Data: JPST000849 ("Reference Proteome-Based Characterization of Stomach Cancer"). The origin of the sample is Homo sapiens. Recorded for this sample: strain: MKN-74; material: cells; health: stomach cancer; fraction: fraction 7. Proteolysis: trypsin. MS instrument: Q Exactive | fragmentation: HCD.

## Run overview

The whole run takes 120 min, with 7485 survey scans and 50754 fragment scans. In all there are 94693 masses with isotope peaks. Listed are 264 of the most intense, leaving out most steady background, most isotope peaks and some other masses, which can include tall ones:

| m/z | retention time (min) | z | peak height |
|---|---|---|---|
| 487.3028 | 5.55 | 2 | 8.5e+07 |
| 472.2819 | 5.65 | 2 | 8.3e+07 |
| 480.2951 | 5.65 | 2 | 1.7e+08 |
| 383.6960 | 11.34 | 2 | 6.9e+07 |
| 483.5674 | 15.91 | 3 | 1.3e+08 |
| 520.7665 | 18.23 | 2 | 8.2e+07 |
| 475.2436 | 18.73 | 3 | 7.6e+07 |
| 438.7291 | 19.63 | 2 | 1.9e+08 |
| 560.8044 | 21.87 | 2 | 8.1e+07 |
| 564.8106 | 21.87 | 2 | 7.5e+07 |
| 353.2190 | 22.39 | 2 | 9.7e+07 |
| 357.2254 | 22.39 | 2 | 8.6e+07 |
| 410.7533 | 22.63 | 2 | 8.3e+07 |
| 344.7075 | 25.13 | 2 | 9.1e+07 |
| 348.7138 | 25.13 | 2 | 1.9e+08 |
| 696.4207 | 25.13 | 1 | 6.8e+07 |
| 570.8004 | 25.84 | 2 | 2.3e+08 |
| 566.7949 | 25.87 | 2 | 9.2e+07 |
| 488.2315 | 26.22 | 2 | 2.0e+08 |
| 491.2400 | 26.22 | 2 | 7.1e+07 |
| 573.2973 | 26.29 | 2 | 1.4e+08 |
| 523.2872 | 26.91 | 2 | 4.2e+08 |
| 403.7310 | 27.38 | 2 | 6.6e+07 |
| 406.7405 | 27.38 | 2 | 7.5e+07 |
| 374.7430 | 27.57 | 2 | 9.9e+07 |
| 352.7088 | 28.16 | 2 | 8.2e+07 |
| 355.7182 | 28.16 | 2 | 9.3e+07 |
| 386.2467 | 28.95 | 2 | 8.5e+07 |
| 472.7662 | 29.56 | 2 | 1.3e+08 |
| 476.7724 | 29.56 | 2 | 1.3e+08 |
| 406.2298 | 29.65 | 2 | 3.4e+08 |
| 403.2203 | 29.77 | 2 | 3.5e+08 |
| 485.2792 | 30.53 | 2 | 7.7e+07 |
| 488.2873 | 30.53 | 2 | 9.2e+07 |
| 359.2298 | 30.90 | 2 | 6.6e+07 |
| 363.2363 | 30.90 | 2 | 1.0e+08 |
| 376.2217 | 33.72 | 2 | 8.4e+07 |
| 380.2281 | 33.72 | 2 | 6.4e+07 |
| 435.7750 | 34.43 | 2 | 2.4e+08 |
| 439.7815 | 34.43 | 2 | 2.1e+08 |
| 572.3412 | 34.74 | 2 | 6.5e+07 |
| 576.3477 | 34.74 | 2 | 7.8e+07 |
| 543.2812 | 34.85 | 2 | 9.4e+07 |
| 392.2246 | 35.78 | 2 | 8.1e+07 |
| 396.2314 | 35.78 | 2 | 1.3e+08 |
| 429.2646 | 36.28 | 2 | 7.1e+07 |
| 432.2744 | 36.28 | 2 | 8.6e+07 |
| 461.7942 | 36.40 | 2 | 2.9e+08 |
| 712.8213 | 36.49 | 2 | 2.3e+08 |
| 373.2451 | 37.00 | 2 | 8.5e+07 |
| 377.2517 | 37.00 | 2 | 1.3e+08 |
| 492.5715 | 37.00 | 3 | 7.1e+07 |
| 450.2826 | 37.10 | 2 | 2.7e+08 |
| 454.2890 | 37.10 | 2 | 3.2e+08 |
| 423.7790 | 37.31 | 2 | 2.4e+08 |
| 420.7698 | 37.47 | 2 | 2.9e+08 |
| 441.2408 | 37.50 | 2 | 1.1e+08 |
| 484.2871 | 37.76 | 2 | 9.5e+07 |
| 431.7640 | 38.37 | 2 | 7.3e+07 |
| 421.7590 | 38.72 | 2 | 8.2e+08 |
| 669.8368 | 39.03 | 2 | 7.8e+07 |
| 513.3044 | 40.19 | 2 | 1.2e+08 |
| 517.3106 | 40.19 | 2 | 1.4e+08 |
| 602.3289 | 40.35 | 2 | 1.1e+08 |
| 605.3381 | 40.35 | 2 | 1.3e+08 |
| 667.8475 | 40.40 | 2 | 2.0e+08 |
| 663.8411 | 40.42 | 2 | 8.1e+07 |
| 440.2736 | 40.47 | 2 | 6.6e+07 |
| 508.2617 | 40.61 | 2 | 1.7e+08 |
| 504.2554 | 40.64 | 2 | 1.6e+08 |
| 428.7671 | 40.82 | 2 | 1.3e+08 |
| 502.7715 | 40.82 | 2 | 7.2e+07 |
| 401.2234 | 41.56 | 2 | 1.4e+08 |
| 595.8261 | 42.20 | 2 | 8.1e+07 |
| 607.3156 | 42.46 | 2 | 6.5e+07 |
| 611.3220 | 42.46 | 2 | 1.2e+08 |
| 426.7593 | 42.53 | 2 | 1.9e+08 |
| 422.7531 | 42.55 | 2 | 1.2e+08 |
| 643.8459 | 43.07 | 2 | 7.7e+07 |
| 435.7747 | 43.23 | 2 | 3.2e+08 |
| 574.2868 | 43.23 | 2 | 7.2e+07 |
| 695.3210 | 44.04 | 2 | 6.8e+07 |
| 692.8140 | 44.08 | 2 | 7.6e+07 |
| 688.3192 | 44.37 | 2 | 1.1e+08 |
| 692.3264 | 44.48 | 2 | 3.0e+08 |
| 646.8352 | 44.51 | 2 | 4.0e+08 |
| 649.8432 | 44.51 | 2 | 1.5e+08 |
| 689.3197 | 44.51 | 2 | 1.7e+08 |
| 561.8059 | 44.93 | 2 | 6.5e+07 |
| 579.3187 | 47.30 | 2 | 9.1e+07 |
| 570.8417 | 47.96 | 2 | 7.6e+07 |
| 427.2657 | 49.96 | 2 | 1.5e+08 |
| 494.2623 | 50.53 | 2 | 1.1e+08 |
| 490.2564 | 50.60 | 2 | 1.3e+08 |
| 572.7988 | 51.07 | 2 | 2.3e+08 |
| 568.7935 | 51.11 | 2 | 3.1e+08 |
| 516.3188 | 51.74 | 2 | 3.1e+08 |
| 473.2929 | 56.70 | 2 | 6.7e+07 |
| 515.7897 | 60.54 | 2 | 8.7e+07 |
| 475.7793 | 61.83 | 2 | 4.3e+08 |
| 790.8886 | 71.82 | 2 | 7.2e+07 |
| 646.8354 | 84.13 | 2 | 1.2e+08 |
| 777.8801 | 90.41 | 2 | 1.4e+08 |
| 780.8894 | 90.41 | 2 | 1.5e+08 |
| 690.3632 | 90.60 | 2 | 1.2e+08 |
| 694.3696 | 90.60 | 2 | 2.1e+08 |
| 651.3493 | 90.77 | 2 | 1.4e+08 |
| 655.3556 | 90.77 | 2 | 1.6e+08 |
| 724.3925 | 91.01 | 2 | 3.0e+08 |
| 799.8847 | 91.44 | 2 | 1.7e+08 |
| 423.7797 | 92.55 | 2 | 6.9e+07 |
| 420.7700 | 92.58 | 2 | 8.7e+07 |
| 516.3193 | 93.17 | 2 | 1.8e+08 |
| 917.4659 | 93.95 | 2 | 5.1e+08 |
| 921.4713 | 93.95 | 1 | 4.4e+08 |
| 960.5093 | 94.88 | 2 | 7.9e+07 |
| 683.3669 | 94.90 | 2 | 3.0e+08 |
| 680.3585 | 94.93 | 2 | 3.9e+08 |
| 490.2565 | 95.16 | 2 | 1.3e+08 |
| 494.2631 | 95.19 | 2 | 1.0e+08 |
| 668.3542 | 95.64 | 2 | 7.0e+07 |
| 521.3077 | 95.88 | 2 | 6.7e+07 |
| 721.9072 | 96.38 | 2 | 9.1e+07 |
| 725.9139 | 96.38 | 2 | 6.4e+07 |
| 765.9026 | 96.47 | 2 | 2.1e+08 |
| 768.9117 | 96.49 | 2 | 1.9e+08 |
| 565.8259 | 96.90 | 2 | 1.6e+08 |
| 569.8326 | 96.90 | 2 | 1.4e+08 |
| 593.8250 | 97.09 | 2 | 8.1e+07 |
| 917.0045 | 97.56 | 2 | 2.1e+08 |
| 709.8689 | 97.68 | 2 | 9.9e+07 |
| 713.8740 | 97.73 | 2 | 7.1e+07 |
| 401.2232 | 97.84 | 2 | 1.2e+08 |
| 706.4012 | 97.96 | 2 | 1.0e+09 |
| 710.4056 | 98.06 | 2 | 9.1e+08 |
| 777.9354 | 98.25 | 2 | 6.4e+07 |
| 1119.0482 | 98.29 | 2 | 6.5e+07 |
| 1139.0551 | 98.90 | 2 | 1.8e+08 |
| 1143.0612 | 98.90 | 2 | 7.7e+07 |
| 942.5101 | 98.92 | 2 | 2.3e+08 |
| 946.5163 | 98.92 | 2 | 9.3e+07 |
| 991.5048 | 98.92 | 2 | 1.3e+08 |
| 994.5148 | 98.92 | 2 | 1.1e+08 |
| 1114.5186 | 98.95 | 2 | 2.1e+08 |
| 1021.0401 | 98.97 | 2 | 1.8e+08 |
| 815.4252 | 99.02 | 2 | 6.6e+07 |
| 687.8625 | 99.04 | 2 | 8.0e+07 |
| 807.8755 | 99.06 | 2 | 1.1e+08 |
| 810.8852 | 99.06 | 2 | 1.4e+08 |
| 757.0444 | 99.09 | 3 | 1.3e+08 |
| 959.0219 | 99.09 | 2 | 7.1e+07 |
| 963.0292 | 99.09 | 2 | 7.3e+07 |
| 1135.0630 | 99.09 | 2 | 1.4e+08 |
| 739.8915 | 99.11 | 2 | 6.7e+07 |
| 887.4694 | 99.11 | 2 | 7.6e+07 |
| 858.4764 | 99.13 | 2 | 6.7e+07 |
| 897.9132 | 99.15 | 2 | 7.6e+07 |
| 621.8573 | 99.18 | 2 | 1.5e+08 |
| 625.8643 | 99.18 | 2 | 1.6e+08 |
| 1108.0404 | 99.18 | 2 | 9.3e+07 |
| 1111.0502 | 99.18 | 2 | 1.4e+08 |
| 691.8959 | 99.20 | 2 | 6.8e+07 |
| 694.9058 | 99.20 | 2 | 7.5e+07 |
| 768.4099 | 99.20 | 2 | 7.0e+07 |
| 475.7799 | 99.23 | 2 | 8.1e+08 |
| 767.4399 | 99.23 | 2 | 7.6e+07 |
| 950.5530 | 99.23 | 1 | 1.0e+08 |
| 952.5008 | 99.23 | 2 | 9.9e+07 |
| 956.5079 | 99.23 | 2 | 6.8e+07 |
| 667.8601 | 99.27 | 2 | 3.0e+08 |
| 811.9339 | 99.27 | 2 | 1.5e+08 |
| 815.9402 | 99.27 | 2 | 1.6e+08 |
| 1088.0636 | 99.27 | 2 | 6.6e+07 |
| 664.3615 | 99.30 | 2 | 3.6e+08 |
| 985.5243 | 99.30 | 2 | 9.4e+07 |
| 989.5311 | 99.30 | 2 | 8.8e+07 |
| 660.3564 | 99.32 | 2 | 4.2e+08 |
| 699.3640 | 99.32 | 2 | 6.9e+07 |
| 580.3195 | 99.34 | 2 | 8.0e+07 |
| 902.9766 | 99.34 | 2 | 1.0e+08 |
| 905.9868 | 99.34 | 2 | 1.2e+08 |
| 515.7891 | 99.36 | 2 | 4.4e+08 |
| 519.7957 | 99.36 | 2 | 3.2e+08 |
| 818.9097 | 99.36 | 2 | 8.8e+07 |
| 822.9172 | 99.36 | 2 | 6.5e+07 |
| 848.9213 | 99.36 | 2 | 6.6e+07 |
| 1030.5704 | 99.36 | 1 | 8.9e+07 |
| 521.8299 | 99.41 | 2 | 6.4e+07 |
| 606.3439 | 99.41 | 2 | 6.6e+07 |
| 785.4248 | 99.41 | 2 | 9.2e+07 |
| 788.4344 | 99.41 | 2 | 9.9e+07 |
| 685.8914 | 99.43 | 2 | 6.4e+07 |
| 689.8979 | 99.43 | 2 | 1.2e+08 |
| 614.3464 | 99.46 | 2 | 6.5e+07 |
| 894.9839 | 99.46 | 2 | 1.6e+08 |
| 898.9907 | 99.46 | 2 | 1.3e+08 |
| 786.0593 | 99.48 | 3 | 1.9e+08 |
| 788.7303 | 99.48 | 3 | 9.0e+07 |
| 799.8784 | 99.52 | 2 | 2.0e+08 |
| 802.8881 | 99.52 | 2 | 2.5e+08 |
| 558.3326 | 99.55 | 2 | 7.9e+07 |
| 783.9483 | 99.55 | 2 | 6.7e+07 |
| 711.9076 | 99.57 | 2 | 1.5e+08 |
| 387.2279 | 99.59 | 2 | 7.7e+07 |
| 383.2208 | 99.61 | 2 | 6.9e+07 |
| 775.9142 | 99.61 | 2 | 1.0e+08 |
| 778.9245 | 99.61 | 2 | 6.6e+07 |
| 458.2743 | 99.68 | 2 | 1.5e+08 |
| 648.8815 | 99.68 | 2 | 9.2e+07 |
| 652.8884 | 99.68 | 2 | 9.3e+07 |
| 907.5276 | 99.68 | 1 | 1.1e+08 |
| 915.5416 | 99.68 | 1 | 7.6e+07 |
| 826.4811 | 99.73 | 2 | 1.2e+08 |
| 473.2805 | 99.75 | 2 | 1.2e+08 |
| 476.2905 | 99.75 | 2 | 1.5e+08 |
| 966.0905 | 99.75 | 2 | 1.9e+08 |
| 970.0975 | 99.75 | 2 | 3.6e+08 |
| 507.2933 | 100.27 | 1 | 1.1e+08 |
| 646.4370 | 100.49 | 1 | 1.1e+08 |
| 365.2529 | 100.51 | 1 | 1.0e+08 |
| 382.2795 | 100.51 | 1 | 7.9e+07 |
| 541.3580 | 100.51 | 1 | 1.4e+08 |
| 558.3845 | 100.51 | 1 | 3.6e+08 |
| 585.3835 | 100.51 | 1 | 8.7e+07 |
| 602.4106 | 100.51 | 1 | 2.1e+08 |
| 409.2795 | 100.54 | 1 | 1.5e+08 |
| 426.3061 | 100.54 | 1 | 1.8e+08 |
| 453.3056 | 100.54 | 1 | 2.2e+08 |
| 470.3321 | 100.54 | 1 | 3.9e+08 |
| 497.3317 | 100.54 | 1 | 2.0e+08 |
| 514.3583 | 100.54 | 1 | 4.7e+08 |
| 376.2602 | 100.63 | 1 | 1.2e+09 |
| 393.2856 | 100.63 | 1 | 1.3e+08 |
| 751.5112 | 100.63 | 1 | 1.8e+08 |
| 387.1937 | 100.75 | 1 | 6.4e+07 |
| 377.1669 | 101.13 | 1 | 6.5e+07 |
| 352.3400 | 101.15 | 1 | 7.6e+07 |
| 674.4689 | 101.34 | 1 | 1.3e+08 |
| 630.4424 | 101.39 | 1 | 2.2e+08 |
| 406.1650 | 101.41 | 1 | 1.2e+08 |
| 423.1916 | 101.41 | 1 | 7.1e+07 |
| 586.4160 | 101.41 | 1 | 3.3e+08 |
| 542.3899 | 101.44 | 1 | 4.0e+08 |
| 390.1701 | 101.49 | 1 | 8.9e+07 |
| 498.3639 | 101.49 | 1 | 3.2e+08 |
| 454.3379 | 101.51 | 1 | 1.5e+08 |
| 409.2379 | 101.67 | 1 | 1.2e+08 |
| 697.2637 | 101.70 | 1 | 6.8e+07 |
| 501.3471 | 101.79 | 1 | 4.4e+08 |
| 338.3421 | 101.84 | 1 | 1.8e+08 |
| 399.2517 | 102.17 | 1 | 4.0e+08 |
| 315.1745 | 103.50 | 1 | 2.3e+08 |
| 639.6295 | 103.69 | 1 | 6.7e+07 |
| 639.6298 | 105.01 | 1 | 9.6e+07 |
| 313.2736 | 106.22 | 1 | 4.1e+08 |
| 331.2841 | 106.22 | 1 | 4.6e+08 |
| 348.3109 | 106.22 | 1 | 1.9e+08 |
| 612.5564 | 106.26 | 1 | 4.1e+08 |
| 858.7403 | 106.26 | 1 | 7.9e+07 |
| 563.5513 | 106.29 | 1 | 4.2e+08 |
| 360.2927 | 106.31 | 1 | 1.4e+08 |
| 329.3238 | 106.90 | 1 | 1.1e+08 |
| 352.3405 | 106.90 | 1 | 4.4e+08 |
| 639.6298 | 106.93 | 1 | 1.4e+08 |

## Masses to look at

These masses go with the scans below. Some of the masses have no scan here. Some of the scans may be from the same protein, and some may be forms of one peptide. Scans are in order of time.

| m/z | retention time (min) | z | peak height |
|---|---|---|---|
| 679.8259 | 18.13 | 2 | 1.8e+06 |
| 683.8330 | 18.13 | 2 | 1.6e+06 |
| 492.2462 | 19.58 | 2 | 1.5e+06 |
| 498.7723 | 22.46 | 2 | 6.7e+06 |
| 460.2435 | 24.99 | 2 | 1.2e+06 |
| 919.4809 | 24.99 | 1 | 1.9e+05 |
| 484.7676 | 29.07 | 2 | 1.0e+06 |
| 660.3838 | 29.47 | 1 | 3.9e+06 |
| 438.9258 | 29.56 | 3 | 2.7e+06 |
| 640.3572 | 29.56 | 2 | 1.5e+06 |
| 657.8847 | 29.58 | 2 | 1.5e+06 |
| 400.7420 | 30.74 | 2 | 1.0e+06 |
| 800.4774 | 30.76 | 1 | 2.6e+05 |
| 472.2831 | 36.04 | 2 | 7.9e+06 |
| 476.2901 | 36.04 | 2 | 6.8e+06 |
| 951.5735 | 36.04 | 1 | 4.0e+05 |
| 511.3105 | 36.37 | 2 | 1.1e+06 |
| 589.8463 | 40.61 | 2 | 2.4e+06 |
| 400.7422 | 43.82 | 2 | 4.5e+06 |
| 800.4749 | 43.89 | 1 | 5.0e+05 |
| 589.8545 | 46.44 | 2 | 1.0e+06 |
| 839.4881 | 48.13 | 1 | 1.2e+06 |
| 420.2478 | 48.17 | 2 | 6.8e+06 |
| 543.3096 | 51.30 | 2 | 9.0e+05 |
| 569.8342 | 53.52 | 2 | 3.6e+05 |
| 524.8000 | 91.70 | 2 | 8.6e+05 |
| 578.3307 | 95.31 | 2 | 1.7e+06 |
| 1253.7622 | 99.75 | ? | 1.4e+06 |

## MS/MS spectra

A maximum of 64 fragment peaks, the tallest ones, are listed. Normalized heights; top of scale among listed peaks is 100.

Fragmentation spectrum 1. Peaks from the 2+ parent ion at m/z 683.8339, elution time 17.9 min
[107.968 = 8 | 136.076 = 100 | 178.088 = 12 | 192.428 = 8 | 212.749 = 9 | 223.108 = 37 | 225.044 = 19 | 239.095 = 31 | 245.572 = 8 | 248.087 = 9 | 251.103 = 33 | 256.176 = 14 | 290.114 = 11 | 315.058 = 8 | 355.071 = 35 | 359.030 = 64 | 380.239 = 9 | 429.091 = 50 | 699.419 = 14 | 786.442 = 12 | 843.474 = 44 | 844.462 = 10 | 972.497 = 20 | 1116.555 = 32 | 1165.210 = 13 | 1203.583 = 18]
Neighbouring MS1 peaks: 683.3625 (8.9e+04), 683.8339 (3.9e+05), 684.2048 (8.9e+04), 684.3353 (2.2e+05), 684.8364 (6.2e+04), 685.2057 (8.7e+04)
Assignments:
immonium Y: 136.076
a2: 223.108
b2: 251.103
y2: 256.176
b3-H2O: 290.114
y6: 699.419
y7: 786.442
y8: 843.474
y9: 972.497
y11: 1116.555
y12: 1203.583
Best match: YSGSEGSTQTLTK[Label:13C(6)15N(2)], firm, 99%

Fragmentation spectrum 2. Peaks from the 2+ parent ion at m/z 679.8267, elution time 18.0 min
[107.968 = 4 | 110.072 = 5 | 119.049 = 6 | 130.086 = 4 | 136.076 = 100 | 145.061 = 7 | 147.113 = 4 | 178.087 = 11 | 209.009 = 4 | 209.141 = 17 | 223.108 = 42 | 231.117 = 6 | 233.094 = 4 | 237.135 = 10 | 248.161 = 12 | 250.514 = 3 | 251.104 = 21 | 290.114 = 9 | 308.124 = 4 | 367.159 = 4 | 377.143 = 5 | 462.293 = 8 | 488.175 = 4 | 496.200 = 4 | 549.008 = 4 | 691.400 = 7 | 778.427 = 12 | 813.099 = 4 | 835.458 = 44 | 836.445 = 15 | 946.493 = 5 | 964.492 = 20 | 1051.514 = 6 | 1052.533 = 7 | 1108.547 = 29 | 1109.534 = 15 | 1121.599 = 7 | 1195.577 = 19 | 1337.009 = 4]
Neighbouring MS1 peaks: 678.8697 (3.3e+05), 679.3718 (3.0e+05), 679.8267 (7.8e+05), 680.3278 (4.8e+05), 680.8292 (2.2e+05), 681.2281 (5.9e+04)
Relative to scan 1, the neutral mass is about 8.01 Da lighter. Shared peaks include scan 1's b2. Shifted by that mass: scan 1's y2 to 248.161, y6 to 691.400, y7 to 778.427, y8 to 835.458, y9 to 964.492.
Assignments:
y1-NH3: 130.086
immonium Y: 136.076
int(SG): 145.061
y1: 147.113
a2: 223.108
b2-H2O: 233.094
y2: 248.161
b2: 251.104
b3-H2O: 290.114
b3: 308.124
b4-H2O: 377.143
y4: 462.293
y6: 691.400
y7: 778.427
y8: 835.458
y9-H2O: 946.493
y9: 964.492
y10: 1051.514
y11: 1108.547
y12: 1195.577
Best match: YSGSEGSTQTLTK, firm, 99%

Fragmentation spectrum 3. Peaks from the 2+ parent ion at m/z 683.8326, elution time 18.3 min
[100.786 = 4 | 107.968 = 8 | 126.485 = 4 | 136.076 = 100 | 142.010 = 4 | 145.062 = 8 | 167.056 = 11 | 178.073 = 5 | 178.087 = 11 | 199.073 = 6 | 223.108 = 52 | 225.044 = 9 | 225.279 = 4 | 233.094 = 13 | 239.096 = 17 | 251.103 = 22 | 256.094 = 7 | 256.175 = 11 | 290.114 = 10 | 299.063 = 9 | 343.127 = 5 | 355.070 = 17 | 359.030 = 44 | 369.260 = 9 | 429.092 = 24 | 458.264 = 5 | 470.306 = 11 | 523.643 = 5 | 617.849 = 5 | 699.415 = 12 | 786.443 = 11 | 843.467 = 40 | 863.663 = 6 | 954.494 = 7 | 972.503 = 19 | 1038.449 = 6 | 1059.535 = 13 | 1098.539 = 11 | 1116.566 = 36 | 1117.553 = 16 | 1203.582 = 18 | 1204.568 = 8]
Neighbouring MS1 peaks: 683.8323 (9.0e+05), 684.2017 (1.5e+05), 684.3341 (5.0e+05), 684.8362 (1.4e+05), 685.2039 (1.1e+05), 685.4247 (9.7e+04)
Same precursor as scan 1 and at about the same time. Recurring here: that scan's b2, y2, y6, y7, y8, y9, y11 and y12.
Assignments:
immonium Y: 136.076
int(SG): 145.062
a2: 223.108
b2-H2O: 233.094
b2: 251.103
y2: 256.175
b3-H2O: 290.114
y3: 369.260
y4: 470.306
y6: 699.415
y7: 786.443
y8: 843.467
y9-H2O: 954.494
y9: 972.503
y10: 1059.535
y11-H2O: 1098.539
y11: 1116.566
y12: 1203.582
Best match: YSGSEGSTQTLTK[Label:13C(6)15N(2)], firm, 99%

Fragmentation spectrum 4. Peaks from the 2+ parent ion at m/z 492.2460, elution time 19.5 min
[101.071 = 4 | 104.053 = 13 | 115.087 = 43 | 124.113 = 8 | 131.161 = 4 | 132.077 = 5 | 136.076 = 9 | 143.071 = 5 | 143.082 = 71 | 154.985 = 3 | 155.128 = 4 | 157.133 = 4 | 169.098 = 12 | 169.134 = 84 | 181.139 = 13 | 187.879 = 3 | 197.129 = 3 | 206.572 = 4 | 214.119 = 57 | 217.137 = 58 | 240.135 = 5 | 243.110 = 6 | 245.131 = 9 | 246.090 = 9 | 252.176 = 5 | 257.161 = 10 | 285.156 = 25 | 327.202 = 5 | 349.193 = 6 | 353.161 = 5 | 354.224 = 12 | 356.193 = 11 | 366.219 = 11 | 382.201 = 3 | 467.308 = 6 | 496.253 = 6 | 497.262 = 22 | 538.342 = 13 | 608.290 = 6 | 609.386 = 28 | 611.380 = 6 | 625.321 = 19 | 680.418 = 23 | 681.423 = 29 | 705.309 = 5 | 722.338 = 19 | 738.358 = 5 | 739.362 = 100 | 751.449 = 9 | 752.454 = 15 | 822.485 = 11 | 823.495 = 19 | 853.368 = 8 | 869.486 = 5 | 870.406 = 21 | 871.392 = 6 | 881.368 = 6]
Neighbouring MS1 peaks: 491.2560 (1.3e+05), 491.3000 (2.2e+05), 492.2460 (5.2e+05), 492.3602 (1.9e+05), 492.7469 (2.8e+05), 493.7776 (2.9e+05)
Assignments:
immonium Q: 101.071
immonium M: 104.053
y1: 181.139
a2: 217.137
b2: 245.131
y2: 252.176
y3-NH3: 349.193
y3: 366.219
y4: 497.262
y5-NH3: 608.290
y5: 625.321
y6-NH3: 722.338
y6: 739.362
y7-NH3: 853.368
y7: 870.406
Best match: LMNQMNAR[Label:13C(6)], firm, 99%

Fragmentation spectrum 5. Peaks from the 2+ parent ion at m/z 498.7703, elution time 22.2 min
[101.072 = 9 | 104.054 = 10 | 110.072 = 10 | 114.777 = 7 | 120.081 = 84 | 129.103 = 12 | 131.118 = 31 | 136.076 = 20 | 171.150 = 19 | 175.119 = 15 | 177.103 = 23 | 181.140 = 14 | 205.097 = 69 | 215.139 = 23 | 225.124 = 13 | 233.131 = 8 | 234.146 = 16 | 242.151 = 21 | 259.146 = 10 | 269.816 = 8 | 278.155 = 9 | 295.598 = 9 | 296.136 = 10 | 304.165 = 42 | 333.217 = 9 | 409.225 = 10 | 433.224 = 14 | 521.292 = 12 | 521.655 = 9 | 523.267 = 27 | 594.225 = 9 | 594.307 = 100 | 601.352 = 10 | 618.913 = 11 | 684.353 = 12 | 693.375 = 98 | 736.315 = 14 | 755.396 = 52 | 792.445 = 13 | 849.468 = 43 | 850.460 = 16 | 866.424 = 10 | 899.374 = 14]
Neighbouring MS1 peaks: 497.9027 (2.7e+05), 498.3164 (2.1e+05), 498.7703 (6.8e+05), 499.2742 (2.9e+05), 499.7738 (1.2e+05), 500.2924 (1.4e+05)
Assignments:
immonium F: 120.081
a2: 177.103
y1: 181.140
b2: 205.097
y2-NH3: 278.155
b3: 304.165
y3: 409.225
y4: 523.267
y5: 594.307
b7-H2O: 684.353
y6: 693.375
y7: 792.445
y8: 849.468
Best match: FGVVANNNR[Label:13C(6)], firm, 99%

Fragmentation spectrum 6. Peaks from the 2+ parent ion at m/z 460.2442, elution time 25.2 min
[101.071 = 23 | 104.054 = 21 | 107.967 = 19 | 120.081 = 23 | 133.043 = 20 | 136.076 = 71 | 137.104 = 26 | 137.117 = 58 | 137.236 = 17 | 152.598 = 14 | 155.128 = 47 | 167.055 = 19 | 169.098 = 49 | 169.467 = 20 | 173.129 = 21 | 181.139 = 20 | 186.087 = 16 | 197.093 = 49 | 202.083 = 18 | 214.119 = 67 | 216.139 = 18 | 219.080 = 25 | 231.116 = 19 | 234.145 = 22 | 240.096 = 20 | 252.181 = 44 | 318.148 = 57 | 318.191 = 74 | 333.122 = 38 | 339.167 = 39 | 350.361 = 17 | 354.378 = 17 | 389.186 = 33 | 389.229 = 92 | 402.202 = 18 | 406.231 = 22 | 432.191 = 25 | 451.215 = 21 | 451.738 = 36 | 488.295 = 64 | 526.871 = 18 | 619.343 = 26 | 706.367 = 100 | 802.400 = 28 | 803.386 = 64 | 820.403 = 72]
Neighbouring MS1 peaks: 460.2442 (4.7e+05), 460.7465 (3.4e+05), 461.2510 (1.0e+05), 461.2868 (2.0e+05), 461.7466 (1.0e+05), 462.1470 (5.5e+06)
Assignments:
immonium M: 104.054
immonium Y: 136.076
y1-H2O: 137.117
y1: 155.128
b2-NH3: 197.093
int(NS): 202.083
b2: 214.119
int(SM): 219.080
int(MV): 231.116
int(SMV): 318.148
y2: 318.191
int(NSM): 333.122
int(SMVA): 389.186
y3: 389.229
y7-NH3(2+): 402.202
b4: 432.191
precursor-NH3(2+): 451.738
y4: 488.295
y5: 619.343
y6: 706.367
y7-H2O: 802.400
y7-NH3: 803.386
y7: 820.403
Best match: VNSMVAYK[Label:13C(6)15N(2)], firm, 99%

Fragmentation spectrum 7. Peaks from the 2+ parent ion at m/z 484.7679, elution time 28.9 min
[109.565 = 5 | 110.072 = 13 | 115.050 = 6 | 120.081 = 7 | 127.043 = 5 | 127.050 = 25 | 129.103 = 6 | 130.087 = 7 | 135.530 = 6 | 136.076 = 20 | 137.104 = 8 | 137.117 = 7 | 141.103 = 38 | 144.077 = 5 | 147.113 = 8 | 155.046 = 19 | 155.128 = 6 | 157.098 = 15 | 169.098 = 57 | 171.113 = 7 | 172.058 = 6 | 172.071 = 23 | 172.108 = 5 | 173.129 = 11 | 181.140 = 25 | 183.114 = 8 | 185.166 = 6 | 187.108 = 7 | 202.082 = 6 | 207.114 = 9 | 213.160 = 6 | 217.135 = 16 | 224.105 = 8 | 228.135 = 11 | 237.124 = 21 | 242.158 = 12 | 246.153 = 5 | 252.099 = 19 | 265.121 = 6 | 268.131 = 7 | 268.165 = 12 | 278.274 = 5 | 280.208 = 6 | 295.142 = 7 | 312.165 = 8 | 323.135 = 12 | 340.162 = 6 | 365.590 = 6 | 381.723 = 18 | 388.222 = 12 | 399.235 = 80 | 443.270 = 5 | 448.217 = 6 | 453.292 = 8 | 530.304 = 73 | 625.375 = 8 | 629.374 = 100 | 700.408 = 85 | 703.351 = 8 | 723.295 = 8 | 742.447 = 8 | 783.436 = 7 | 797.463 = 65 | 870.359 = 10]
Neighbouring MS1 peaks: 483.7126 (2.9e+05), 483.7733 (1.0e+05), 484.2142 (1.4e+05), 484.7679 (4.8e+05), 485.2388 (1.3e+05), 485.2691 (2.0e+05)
Assignments:
immonium Y: 136.076
int(PA-CO): 141.103
a2: 144.077
b2-NH3: 155.046
int(PA): 169.098
int(AV): 171.113
b2: 172.071
y1: 181.140
int(VS): 187.108
b3-NH3: 252.099
int(PAV): 268.165
y2: 280.208
a4: 312.165
b4-NH3: 323.135
b4: 340.162
y7(2+): 399.235
y3: 443.270
y4: 530.304
y5: 629.374
y6: 700.408
y7: 797.463
Best match: GNPAVSYVR[Label:13C(6)], firm, 99%

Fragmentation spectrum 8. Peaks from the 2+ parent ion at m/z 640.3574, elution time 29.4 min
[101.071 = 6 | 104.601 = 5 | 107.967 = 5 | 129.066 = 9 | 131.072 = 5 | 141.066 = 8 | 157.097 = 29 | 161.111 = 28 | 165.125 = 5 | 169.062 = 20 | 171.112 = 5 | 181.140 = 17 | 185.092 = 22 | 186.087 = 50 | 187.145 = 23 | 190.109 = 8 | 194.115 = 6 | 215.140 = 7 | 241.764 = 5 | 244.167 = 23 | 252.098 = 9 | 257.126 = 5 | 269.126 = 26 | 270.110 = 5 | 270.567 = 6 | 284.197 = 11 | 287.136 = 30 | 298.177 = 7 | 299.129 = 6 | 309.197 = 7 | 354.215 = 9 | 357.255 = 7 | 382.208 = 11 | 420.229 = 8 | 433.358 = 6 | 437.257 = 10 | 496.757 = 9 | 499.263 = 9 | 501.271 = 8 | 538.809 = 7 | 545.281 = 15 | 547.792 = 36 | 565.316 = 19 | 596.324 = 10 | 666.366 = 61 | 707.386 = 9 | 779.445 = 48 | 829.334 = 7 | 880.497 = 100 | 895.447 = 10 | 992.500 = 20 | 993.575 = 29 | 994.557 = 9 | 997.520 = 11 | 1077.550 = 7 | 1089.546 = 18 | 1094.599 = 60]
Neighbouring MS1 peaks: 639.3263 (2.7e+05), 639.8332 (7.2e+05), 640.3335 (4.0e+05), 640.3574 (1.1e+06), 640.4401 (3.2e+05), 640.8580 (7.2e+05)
Assignments:
immonium Q: 101.071
b2-NH3: 169.062
y1: 181.140
b2: 186.087
int(TL-CO): 187.145
int(TL): 215.140
int(QQ): 257.126
b3-H2O: 269.126
b3-NH3: 270.110
b3: 287.136
y2: 309.197
b4-H2O: 382.208
y3-NH3: 420.229
y3: 437.257
b5: 501.271
y9-H2O(2+): 538.809
y4: 565.316
y5: 666.366
y6: 779.445
y7: 880.497
y8: 993.575
Best match: GQTLTLTQQQR[Label:13C(6)], firm, 99%

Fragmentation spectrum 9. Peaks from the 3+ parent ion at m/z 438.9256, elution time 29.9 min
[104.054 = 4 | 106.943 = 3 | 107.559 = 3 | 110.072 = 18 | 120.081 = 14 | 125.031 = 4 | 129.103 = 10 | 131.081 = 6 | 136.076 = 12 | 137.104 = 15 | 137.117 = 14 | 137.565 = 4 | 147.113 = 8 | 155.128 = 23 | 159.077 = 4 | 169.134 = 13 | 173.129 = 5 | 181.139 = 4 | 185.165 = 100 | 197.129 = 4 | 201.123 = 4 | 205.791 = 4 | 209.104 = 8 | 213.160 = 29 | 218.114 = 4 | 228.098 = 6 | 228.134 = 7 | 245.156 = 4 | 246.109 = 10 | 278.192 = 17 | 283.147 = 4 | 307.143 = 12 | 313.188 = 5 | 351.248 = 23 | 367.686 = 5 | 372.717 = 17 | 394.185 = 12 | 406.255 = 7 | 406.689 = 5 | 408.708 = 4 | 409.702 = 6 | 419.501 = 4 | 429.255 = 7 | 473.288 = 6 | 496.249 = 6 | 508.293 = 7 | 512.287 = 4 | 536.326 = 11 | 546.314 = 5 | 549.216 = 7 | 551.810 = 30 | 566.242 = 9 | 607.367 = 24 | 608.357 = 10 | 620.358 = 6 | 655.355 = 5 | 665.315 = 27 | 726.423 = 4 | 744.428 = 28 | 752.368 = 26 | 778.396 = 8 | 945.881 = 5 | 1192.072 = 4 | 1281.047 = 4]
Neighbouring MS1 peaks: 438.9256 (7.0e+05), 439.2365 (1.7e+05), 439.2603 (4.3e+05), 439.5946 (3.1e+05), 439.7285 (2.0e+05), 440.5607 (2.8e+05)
Assignments:
immonium H: 110.072
int(GT-CO): 131.081
y1-H2O: 137.117
y1: 155.128
int(GT): 159.077
int(PV-CO): 169.134
int(LS-CO): 173.129
a2: 185.165
int(PV): 197.129
int(LS): 201.123
int(HA): 209.104
b2: 213.160
int(SGT-H2O): 228.098
int(SGT): 246.109
y3: 351.248
y7(2+): 372.717
int(HAGQ): 394.185
y8(2+): 429.255
y10(2+): 508.293
y5: 536.326
y11(2+): 551.810
y6: 607.367
y12(2+): 608.357
y7: 744.428
Best match: VLSGTIHAGQPVK[Label:13C(6)15N(2)], firm, 99%

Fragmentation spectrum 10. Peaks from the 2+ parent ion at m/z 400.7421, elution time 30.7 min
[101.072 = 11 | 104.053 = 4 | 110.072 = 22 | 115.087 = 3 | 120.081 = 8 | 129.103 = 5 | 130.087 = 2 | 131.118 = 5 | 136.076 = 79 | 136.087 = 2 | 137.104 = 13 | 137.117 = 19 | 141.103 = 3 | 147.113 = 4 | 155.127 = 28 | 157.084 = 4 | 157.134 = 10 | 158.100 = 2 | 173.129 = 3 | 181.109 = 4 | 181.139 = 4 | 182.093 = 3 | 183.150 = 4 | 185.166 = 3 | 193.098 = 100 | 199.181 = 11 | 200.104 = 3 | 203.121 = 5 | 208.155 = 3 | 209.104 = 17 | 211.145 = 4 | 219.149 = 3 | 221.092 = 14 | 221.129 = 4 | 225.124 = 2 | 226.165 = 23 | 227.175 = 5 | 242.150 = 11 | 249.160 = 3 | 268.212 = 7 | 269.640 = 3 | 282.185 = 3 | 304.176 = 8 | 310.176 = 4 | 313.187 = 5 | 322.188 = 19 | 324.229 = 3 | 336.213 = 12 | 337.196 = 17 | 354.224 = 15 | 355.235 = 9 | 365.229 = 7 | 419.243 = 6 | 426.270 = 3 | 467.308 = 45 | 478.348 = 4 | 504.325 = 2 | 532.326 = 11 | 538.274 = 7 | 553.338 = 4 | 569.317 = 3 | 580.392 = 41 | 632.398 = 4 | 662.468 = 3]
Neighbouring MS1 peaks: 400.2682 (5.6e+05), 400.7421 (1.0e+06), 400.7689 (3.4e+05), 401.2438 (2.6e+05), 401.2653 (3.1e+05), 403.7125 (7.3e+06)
Assignments:
immonium Q: 101.072
immonium Y: 136.076
y1-H2O: 137.117
y1: 155.127
a2: 193.098
int(IL-CO): 199.181
int(QA): 200.104
y2-H2O: 208.155
b2: 221.092
y2: 226.165
int(IL): 227.175
int(LQ): 242.150
y5-NH3(2+): 282.185
int(LQA): 313.187
y3-H2O: 336.213
y3-NH3: 337.196
y3: 354.224
int(ILQ): 355.235
int(ILQA): 426.270
y4: 467.308
y5: 580.392
Best match: GYILQAK[Label:13C(6)15N(2)], firm, 99%

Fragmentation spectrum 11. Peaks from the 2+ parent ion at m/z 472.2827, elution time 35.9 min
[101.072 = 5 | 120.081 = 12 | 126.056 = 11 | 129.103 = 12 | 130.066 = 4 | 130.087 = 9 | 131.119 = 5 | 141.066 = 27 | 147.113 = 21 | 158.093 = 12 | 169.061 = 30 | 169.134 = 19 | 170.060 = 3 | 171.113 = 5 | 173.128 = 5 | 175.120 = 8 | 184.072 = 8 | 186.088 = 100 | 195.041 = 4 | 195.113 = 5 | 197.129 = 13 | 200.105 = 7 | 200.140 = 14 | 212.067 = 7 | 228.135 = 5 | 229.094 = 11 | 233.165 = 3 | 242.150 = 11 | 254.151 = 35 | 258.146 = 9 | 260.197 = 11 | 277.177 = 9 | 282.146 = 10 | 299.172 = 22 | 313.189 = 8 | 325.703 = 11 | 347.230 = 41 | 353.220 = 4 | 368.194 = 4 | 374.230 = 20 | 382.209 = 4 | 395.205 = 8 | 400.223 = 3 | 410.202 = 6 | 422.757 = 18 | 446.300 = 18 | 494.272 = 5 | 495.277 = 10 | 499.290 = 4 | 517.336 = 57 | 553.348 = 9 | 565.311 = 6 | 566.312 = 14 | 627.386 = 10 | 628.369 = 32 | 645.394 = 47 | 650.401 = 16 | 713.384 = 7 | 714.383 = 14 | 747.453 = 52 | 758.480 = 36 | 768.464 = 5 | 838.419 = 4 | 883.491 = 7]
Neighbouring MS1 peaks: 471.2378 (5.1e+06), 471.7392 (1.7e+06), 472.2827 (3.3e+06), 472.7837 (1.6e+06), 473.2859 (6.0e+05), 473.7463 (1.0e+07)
Assignments:
immonium Q: 101.072
y1-H2O: 129.103
y1-NH3: 130.087
y1: 147.113
a2: 158.093
b2-NH3: 169.061
int(AV): 171.113
b2: 186.088
int(QA): 200.105
int(NI-CO): 200.140
int(NI): 228.135
int(IQ): 242.150
int(AVS): 258.146
y2: 260.197
b3-NH3: 282.146
b3: 299.172
int(IQA): 313.189
y3: 347.230
b4-NH3: 410.202
y4: 446.300
y5: 517.336
y6-H2O: 627.386
y6-NH3: 628.369
y6: 645.394
y7: 758.480
Best match: ANIQAVSLK, firm, 99%

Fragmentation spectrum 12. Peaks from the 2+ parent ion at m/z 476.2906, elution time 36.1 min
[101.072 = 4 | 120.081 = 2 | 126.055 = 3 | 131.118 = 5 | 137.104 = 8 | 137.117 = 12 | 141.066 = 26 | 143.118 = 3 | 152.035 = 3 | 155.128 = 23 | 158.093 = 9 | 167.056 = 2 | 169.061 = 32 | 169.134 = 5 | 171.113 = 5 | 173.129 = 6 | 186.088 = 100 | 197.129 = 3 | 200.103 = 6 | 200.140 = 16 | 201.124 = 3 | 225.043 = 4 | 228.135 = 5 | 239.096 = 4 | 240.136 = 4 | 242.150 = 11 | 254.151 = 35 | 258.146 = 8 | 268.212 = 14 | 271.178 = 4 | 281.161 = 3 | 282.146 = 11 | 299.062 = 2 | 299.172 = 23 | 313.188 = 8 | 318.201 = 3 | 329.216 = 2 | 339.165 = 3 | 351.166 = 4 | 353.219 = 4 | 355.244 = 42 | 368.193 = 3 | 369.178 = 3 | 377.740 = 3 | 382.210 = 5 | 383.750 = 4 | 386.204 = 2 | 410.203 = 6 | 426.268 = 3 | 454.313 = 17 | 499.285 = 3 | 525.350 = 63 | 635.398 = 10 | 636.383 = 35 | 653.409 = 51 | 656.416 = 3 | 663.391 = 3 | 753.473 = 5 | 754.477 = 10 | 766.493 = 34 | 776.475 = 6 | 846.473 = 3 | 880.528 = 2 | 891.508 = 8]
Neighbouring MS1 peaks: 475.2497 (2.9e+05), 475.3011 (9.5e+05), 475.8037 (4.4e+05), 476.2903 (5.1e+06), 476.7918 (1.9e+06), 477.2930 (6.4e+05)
Compared with scan 11, this peptide measures about 8.02 Da heavier. Shared peaks include that scan's b2 and b3. Shifted by that mass: that scan's y1 to 155.128, y2 to 268.212, y3 to 355.244, y4 to 454.313, y5 to 525.350.
Assignments:
immonium Q: 101.072
y1-H2O: 137.117
int(AV-CO): 143.118
y1: 155.128
a2: 158.093
b2-NH3: 169.061
int(AV): 171.113
int(SL-CO): 173.129
b2: 186.088
int(QA): 200.103
int(NI-CO): 200.140
int(SL): 201.124
int(NI): 228.135
int(AVS-H2O): 240.136
int(IQ): 242.150
int(AVS): 258.146
y2: 268.212
a3: 271.178
b3-H2O: 281.161
b3-NH3: 282.146
b3: 299.172
int(IQA): 313.188
y6-H2O(2+): 318.201
y3: 355.244
y7(2+): 383.750
int(QAVS): 386.204
b4-NH3: 410.203
y4: 454.313
y5: 525.350
y6-H2O: 635.398
y6-NH3: 636.383
y6: 653.409
y7: 766.493
y8: 880.528
Best match: ANIQAVSLK[Label:13C(6)15N(2)], firm, 99%

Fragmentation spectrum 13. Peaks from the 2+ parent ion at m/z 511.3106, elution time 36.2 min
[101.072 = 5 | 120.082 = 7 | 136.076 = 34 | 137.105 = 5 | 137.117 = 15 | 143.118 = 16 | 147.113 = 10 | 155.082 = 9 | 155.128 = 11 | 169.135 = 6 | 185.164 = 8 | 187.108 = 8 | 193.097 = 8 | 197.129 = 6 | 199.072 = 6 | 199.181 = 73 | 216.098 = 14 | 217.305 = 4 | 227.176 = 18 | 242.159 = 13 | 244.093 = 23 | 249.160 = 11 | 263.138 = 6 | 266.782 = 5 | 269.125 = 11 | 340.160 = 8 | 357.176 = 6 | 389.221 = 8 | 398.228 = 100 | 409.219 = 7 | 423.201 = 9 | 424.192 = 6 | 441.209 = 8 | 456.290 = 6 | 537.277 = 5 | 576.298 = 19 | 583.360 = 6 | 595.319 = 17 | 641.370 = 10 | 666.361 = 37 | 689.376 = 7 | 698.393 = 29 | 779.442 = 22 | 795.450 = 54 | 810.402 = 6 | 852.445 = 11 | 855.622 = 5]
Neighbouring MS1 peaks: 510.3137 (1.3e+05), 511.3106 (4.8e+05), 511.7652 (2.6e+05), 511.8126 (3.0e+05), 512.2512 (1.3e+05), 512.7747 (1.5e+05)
Assignments:
y1-H2O: 137.117
int(PG): 155.082
y1: 155.128
a2: 199.181
b2: 227.176
y2: 242.159
int(PGN): 269.125
int(PGNA): 340.160
y8-H2O(2+): 389.221
y8(2+): 398.228
int(PGNAT): 441.209
y4: 456.290
y6: 641.370
y7: 698.393
y8: 795.450
Best match: LLPGNATISK[Label:13C(6)15N(2)], firm, 99%

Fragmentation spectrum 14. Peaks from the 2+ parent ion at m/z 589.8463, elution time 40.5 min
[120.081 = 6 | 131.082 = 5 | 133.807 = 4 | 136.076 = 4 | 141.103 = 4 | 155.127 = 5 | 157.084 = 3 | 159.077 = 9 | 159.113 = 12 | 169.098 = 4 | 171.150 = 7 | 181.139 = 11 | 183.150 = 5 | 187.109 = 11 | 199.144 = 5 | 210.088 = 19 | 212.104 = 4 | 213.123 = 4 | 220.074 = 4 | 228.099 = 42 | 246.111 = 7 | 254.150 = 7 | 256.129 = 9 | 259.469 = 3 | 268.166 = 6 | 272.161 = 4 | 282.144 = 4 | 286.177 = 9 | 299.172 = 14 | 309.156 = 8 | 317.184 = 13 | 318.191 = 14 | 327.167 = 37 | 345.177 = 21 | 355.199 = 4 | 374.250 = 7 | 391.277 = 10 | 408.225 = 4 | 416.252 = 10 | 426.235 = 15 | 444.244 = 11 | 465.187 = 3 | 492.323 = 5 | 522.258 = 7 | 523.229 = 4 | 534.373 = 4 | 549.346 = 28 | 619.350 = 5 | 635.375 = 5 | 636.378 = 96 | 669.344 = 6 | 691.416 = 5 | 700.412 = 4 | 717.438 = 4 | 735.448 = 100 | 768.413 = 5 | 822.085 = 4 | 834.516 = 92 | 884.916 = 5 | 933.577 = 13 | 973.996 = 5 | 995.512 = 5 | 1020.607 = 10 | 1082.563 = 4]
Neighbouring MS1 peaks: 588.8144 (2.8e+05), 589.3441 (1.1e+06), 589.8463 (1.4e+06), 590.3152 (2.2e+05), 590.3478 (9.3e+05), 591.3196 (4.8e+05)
Assignments:
a2: 131.082
b2: 159.077
int(SV-CO): 159.113
int(SV-H2O): 169.098
int(VV-CO): 171.150
y1: 181.139
int(SV): 187.109
int(VV): 199.144
b3-H2O: 228.099
b3: 246.111
int(GTP): 256.129
int(SVV-H2O): 268.166
int(SVV): 286.177
a4: 317.184
b4-H2O: 327.167
b4: 345.177
y3-NH3: 374.250
y3: 391.277
a5: 416.252
b5-H2O: 426.235
b5: 444.244
y4: 492.323
y5: 549.346
y6-NH3: 619.350
y6: 636.378
y7-H2O: 717.438
y7: 735.448
y8: 834.516
y9: 933.577
y10: 1020.607
Best match: ASSVVVSGTPIR[Label:13C(6)], firm, 99%

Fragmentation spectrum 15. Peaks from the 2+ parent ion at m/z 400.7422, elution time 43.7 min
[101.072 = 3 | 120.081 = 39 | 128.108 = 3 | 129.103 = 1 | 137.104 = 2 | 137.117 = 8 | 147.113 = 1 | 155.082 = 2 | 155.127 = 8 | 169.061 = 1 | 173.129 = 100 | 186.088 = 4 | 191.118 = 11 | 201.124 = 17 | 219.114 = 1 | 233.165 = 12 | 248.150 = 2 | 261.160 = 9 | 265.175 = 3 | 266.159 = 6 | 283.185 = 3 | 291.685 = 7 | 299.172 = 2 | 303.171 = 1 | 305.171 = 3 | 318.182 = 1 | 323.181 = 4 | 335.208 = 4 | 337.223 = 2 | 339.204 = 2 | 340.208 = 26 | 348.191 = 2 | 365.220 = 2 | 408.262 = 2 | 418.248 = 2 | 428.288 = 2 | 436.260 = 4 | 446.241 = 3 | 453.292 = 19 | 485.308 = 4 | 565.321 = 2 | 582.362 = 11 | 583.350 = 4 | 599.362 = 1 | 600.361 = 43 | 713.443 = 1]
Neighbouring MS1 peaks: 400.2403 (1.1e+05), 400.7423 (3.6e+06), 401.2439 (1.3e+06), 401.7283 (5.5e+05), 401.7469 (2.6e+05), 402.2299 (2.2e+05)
Assignments:
immonium Q: 101.072
immonium F: 120.081
y1-H2O: 137.117
y1: 155.127
a2: 173.129
int(GQ): 186.088
b2: 201.124
int(LF-CO): 233.165
int(LF): 261.160
y2-H2O: 265.175
y2-NH3: 266.159
y2: 283.185
int(LGQ): 299.172
int(FLG): 318.182
y3-NH3: 323.181
y3: 340.208
b3: 348.191
int(FLGQ): 446.241
y4: 453.292
y5: 600.361
y6: 713.443
Best match: SLFLGQK[Label:13C(6)15N(2)], firm, 99%

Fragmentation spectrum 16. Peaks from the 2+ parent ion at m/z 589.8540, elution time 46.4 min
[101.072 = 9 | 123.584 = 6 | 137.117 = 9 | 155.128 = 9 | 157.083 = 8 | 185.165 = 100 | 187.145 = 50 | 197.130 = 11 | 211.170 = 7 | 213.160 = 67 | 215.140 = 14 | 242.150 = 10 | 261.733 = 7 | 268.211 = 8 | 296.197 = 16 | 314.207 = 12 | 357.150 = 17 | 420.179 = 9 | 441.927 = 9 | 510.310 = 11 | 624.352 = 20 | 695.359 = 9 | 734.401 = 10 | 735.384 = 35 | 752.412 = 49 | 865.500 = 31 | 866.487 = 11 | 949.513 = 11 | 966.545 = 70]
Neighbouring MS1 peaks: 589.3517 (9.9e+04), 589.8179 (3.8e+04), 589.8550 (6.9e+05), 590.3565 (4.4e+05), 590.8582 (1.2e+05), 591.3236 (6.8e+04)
Assignments:
immonium Q: 101.072
y1-H2O: 137.117
y1: 155.128
a2: 185.165
int(LT-CO): 187.145
int(LT-H2O): 197.130
b2: 213.160
int(LT): 215.140
int(LQ): 242.150
y2: 268.211
b3-H2O: 296.197
b3: 314.207
int(QNN): 357.150
y4: 510.310
y5: 624.352
y6-NH3: 735.384
y6: 752.412
y7: 865.500
y8-NH3: 949.513
y8: 966.545
Best match: VLTLQNNQLK[Label:13C(6)15N(2)], firm, 99%

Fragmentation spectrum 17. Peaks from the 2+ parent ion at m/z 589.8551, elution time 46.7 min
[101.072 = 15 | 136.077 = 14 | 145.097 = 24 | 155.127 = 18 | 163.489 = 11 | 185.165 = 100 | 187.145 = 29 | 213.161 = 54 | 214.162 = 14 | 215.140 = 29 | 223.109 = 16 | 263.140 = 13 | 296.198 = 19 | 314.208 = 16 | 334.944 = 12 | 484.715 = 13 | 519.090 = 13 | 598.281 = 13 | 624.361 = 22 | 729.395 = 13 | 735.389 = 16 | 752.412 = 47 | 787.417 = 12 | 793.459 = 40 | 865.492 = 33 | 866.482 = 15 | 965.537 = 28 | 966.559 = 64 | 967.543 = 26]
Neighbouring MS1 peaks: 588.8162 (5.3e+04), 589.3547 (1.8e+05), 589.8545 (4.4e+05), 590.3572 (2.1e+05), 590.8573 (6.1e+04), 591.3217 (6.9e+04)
The same precursor as scan 16 and at about the same time. Shared peaks include that scan's b2, b3, y1, y5, y6, y7 and y8.
Assignments:
immonium Q: 101.072
y1: 155.127
a2: 185.165
int(LT-CO): 187.145
b2: 213.161
int(LT): 215.140
b3-H2O: 296.198
b3: 314.208
y5: 624.361
y6-NH3: 735.389
y6: 752.412
y7: 865.492
y8: 966.559
Best match: VLTLQNNQLK[Label:13C(6)15N(2)], firm, 99%

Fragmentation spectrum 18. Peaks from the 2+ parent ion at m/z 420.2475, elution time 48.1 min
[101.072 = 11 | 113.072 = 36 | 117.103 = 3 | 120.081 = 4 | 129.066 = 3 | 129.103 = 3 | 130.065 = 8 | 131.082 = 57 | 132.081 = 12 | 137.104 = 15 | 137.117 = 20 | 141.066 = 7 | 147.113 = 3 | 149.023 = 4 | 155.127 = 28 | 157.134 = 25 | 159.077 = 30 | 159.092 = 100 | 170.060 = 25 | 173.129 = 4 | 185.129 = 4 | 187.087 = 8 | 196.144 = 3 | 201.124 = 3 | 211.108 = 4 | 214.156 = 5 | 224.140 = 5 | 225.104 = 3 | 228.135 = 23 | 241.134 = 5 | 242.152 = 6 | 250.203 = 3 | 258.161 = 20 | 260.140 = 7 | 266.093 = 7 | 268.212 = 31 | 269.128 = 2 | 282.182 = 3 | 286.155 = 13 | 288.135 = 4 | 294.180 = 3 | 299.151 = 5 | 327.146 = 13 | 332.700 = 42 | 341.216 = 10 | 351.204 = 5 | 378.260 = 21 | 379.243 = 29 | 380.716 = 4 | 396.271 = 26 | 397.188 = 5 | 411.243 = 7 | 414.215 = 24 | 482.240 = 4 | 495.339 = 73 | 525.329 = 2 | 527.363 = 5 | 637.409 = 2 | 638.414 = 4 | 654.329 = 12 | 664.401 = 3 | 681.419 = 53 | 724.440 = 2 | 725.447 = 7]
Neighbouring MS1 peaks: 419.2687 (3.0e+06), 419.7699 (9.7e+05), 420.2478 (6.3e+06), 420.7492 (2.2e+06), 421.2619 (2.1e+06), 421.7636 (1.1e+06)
Assignments:
immonium Q: 101.072
a2: 131.082
y1-H2O: 137.117
b2-H2O: 141.066
y1: 155.127
b2: 159.077
immonium W: 159.092
int(QL-CO): 214.156
int(VQ): 228.135
int(QL): 242.152
y2-H2O: 250.203
int(WV-CO): 258.161
int(TW-CO): 260.140
y2: 268.212
int(WV): 286.155
int(TW): 288.135
b3-H2O: 327.146
y5-NH3(2+): 332.700
y5(2+): 341.216
y3-H2O: 378.260
y3-NH3: 379.243
y3: 396.271
precursor-H2O(2+): 411.243
int(WVQ): 414.215
y4: 495.339
y5: 681.419
Best match: GTWVQLK[Label:13C(6)15N(2)], firm, 99%

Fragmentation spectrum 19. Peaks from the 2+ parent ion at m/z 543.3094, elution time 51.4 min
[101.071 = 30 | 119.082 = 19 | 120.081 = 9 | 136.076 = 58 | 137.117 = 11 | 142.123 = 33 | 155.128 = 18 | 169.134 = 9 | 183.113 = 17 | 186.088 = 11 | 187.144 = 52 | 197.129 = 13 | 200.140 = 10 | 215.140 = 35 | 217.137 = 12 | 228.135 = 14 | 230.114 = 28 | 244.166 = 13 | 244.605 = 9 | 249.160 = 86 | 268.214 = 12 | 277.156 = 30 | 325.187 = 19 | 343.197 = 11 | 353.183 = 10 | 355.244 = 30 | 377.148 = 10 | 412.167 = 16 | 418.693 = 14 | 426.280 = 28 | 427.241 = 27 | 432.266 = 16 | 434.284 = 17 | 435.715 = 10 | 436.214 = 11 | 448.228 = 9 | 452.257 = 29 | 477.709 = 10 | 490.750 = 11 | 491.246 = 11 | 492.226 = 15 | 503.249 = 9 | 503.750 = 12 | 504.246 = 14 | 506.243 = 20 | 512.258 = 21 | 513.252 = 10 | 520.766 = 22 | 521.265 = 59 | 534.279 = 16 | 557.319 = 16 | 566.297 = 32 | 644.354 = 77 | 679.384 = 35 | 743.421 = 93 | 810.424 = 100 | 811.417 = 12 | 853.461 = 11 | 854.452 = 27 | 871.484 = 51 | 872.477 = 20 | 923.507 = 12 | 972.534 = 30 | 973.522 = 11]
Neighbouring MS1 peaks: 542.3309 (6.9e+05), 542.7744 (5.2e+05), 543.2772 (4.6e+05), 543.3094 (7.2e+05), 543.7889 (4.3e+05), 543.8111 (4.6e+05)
Assignments:
immonium Q: 101.071
y1-H2O: 137.117
y1: 155.128
a2: 187.144
b2-H2O: 197.129
b2: 215.140
y2: 268.214
b3-H2O: 325.187
b3: 343.197
y3: 355.244
int(SMAS): 377.148
y4: 426.280
y8-H2O(2+): 427.241
y5: 557.319
y6: 644.354
y7: 743.421
y8-H2O: 853.461
y8-NH3: 854.452
y8: 871.484
y9: 972.534
Best match: ITQVSMASLK[Label:13C(6)15N(2)], firm, 99%

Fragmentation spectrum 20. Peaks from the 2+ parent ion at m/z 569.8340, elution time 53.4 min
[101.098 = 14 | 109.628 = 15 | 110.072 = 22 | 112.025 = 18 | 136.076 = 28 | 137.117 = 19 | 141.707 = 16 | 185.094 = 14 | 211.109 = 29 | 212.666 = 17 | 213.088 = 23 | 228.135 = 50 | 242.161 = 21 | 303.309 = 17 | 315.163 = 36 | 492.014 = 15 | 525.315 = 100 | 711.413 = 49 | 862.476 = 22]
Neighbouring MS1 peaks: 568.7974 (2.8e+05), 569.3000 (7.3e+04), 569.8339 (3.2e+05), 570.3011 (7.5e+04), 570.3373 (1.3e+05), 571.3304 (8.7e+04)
Assignments:
y1-H2O: 137.117
int(PS): 185.094
b2-NH3: 211.109
b2: 228.135
y2: 242.161
b3: 315.163
y5: 525.315
b7: 711.413
Best match: LNSLSVPSVSK[Label:13C(6)15N(2)], firm, 99%

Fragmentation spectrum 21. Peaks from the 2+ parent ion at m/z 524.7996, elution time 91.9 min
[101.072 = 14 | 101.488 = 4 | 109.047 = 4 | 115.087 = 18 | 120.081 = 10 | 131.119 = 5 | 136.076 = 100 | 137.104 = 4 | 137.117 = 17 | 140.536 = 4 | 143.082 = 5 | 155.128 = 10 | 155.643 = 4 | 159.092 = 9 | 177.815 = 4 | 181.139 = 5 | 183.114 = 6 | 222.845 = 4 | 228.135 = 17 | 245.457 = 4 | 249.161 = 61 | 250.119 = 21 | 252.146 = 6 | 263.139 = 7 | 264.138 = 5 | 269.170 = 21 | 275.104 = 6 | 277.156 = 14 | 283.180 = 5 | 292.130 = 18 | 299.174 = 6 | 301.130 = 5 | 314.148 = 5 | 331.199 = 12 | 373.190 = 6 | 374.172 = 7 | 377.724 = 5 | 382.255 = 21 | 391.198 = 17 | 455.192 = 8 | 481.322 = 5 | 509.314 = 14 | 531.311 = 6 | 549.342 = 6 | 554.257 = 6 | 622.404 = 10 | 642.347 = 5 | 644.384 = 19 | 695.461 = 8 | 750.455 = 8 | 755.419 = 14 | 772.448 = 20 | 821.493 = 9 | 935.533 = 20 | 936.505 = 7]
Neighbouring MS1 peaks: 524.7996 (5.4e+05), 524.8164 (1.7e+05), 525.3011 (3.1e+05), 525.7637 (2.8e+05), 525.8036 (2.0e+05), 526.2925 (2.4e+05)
Assignments:
immonium Q: 101.072
immonium Y: 136.076
y1-H2O: 137.117
y1: 155.128
int(IN): 228.135
a2: 249.161
y2-NH3: 252.146
int(YV): 263.139
int(YQ-CO): 264.138
y2: 269.170
b2: 277.156
int(YQ): 292.130
y3: 382.255
int(QYV): 391.198
int(YQY): 455.192
y4: 481.322
y5: 644.384
y6-NH3: 755.419
y6: 772.448
Best match: IYQYVINK[Label:13C(6)15N(2)], firm, 99%

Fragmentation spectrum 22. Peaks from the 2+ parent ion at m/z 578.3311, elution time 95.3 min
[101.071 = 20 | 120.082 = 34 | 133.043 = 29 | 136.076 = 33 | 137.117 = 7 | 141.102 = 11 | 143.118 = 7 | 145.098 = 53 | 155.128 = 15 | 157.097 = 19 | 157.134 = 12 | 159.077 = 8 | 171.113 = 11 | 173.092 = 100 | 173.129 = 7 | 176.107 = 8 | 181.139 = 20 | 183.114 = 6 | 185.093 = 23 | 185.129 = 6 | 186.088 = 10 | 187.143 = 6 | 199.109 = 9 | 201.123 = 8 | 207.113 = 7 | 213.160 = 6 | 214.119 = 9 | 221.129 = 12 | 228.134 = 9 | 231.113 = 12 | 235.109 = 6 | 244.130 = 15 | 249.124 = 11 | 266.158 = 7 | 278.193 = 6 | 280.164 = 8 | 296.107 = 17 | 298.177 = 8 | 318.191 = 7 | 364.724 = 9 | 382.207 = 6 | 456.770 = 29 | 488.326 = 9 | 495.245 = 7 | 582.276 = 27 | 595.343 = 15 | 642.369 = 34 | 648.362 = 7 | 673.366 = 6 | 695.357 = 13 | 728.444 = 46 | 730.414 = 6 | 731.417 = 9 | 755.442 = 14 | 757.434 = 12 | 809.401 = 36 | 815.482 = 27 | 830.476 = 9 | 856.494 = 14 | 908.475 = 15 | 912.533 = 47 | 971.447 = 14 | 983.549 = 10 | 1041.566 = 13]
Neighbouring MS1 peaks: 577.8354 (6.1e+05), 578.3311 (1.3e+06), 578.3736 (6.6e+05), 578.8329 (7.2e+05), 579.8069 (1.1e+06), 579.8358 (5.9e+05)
Assignments:
immonium Y: 136.076
y1-H2O: 137.117
a2: 145.098
y1: 155.128
b2: 173.092
b3: 244.130
int(PSL-H2O): 280.164
int(PSL): 298.177
y2: 318.191
y6(2+): 364.724
y8(2+): 456.770
int(PSPSLL): 595.343
y6: 728.444
y7: 815.482
y8: 912.533
Best match: TAAPSPSLLYK[Label:13C(6)15N(2)], firm, 99%

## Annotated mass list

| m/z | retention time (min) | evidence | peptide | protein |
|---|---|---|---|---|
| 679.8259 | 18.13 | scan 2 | YSGSEGSTQTLTK | S100P |
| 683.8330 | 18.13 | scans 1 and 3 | YSGSEGSTQTLTK[Label:13C(6)15N(2)] | S100P |
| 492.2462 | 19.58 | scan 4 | LMNQMNAR[Label:13C(6)] | HSDL2 |
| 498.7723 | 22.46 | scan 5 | FGVVANNNR[Label:13C(6)] | DIDO1 |
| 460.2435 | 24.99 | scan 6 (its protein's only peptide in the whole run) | VNSMVAYK[Label:13C(6)15N(2)] | MAD2L1 (rests on one peptide) |
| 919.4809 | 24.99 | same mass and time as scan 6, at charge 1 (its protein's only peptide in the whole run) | VNSMVAYK[Label:13C(6)15N(2)] | MAD2L1 (rests on one peptide) |
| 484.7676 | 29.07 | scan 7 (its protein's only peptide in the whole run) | GNPAVSYVR[Label:13C(6)] | FCGBP (rests on one peptide) |
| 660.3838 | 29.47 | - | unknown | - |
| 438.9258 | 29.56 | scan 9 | VLSGTIHAGQPVK[Label:13C(6)15N(2)] | EFTUD2 |
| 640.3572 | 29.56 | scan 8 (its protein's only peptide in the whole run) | GQTLTLTQQQR[Label:13C(6)] | ATP2C1 (rests on one peptide) |
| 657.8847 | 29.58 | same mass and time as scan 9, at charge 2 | VLSGTIHAGQPVK[Label:13C(6)15N(2)] | EFTUD2 |
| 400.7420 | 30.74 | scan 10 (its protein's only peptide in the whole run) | GYILQAK[Label:13C(6)15N(2)] | GCLM (rests on one peptide) |
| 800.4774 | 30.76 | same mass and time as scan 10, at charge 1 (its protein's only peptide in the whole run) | GYILQAK[Label:13C(6)15N(2)] | GCLM (rests on one peptide) |
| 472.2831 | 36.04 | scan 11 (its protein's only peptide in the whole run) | ANIQAVSLK | CHMP2A (rests on one peptide) |
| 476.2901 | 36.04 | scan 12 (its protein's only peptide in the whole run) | ANIQAVSLK[Label:13C(6)15N(2)] | CHMP2A (rests on one peptide) |
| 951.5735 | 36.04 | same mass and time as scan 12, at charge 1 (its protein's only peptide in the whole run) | ANIQAVSLK[Label:13C(6)15N(2)] | CHMP2A (rests on one peptide) |
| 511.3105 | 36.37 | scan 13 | LLPGNATISK[Label:13C(6)15N(2)] | PARP14 |
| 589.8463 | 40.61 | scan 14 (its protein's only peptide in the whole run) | ASSVVVSGTPIR[Label:13C(6)] | FAH (rests on one peptide) |
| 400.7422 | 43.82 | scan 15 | SLFLGQK[Label:13C(6)15N(2)] | MACROH2A1 |
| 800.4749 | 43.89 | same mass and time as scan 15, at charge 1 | SLFLGQK[Label:13C(6)15N(2)] | MACROH2A1 |
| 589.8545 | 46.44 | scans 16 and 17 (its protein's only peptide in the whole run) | VLTLQNNQLK[Label:13C(6)15N(2)] | LGR4 (rests on one peptide) |
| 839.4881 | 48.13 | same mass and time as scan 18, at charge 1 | GTWVQLK[Label:13C(6)15N(2)] | RPL21 |
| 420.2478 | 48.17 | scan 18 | GTWVQLK[Label:13C(6)15N(2)] | RPL21 |
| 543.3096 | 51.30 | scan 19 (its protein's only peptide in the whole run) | ITQVSMASLK[Label:13C(6)15N(2)] | EXOC2 (rests on one peptide) |
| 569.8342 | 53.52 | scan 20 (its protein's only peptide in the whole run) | LNSLSVPSVSK[Label:13C(6)15N(2)] | CAMLG (rests on one peptide) |
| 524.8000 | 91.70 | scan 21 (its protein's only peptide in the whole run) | IYQYVINK[Label:13C(6)15N(2)] | CTPS1 (rests on one peptide) |
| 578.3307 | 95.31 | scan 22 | TAAPSPSLLYK[Label:13C(6)15N(2)] | DIDO1 |
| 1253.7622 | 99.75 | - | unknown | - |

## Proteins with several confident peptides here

- Scans 5 and 22: 2 peptides of Death-inducer obliterator 1 (DIDO1, Q9BTC0). These scans cover residues 519-529 and 1146-1154 of its 2240 residues.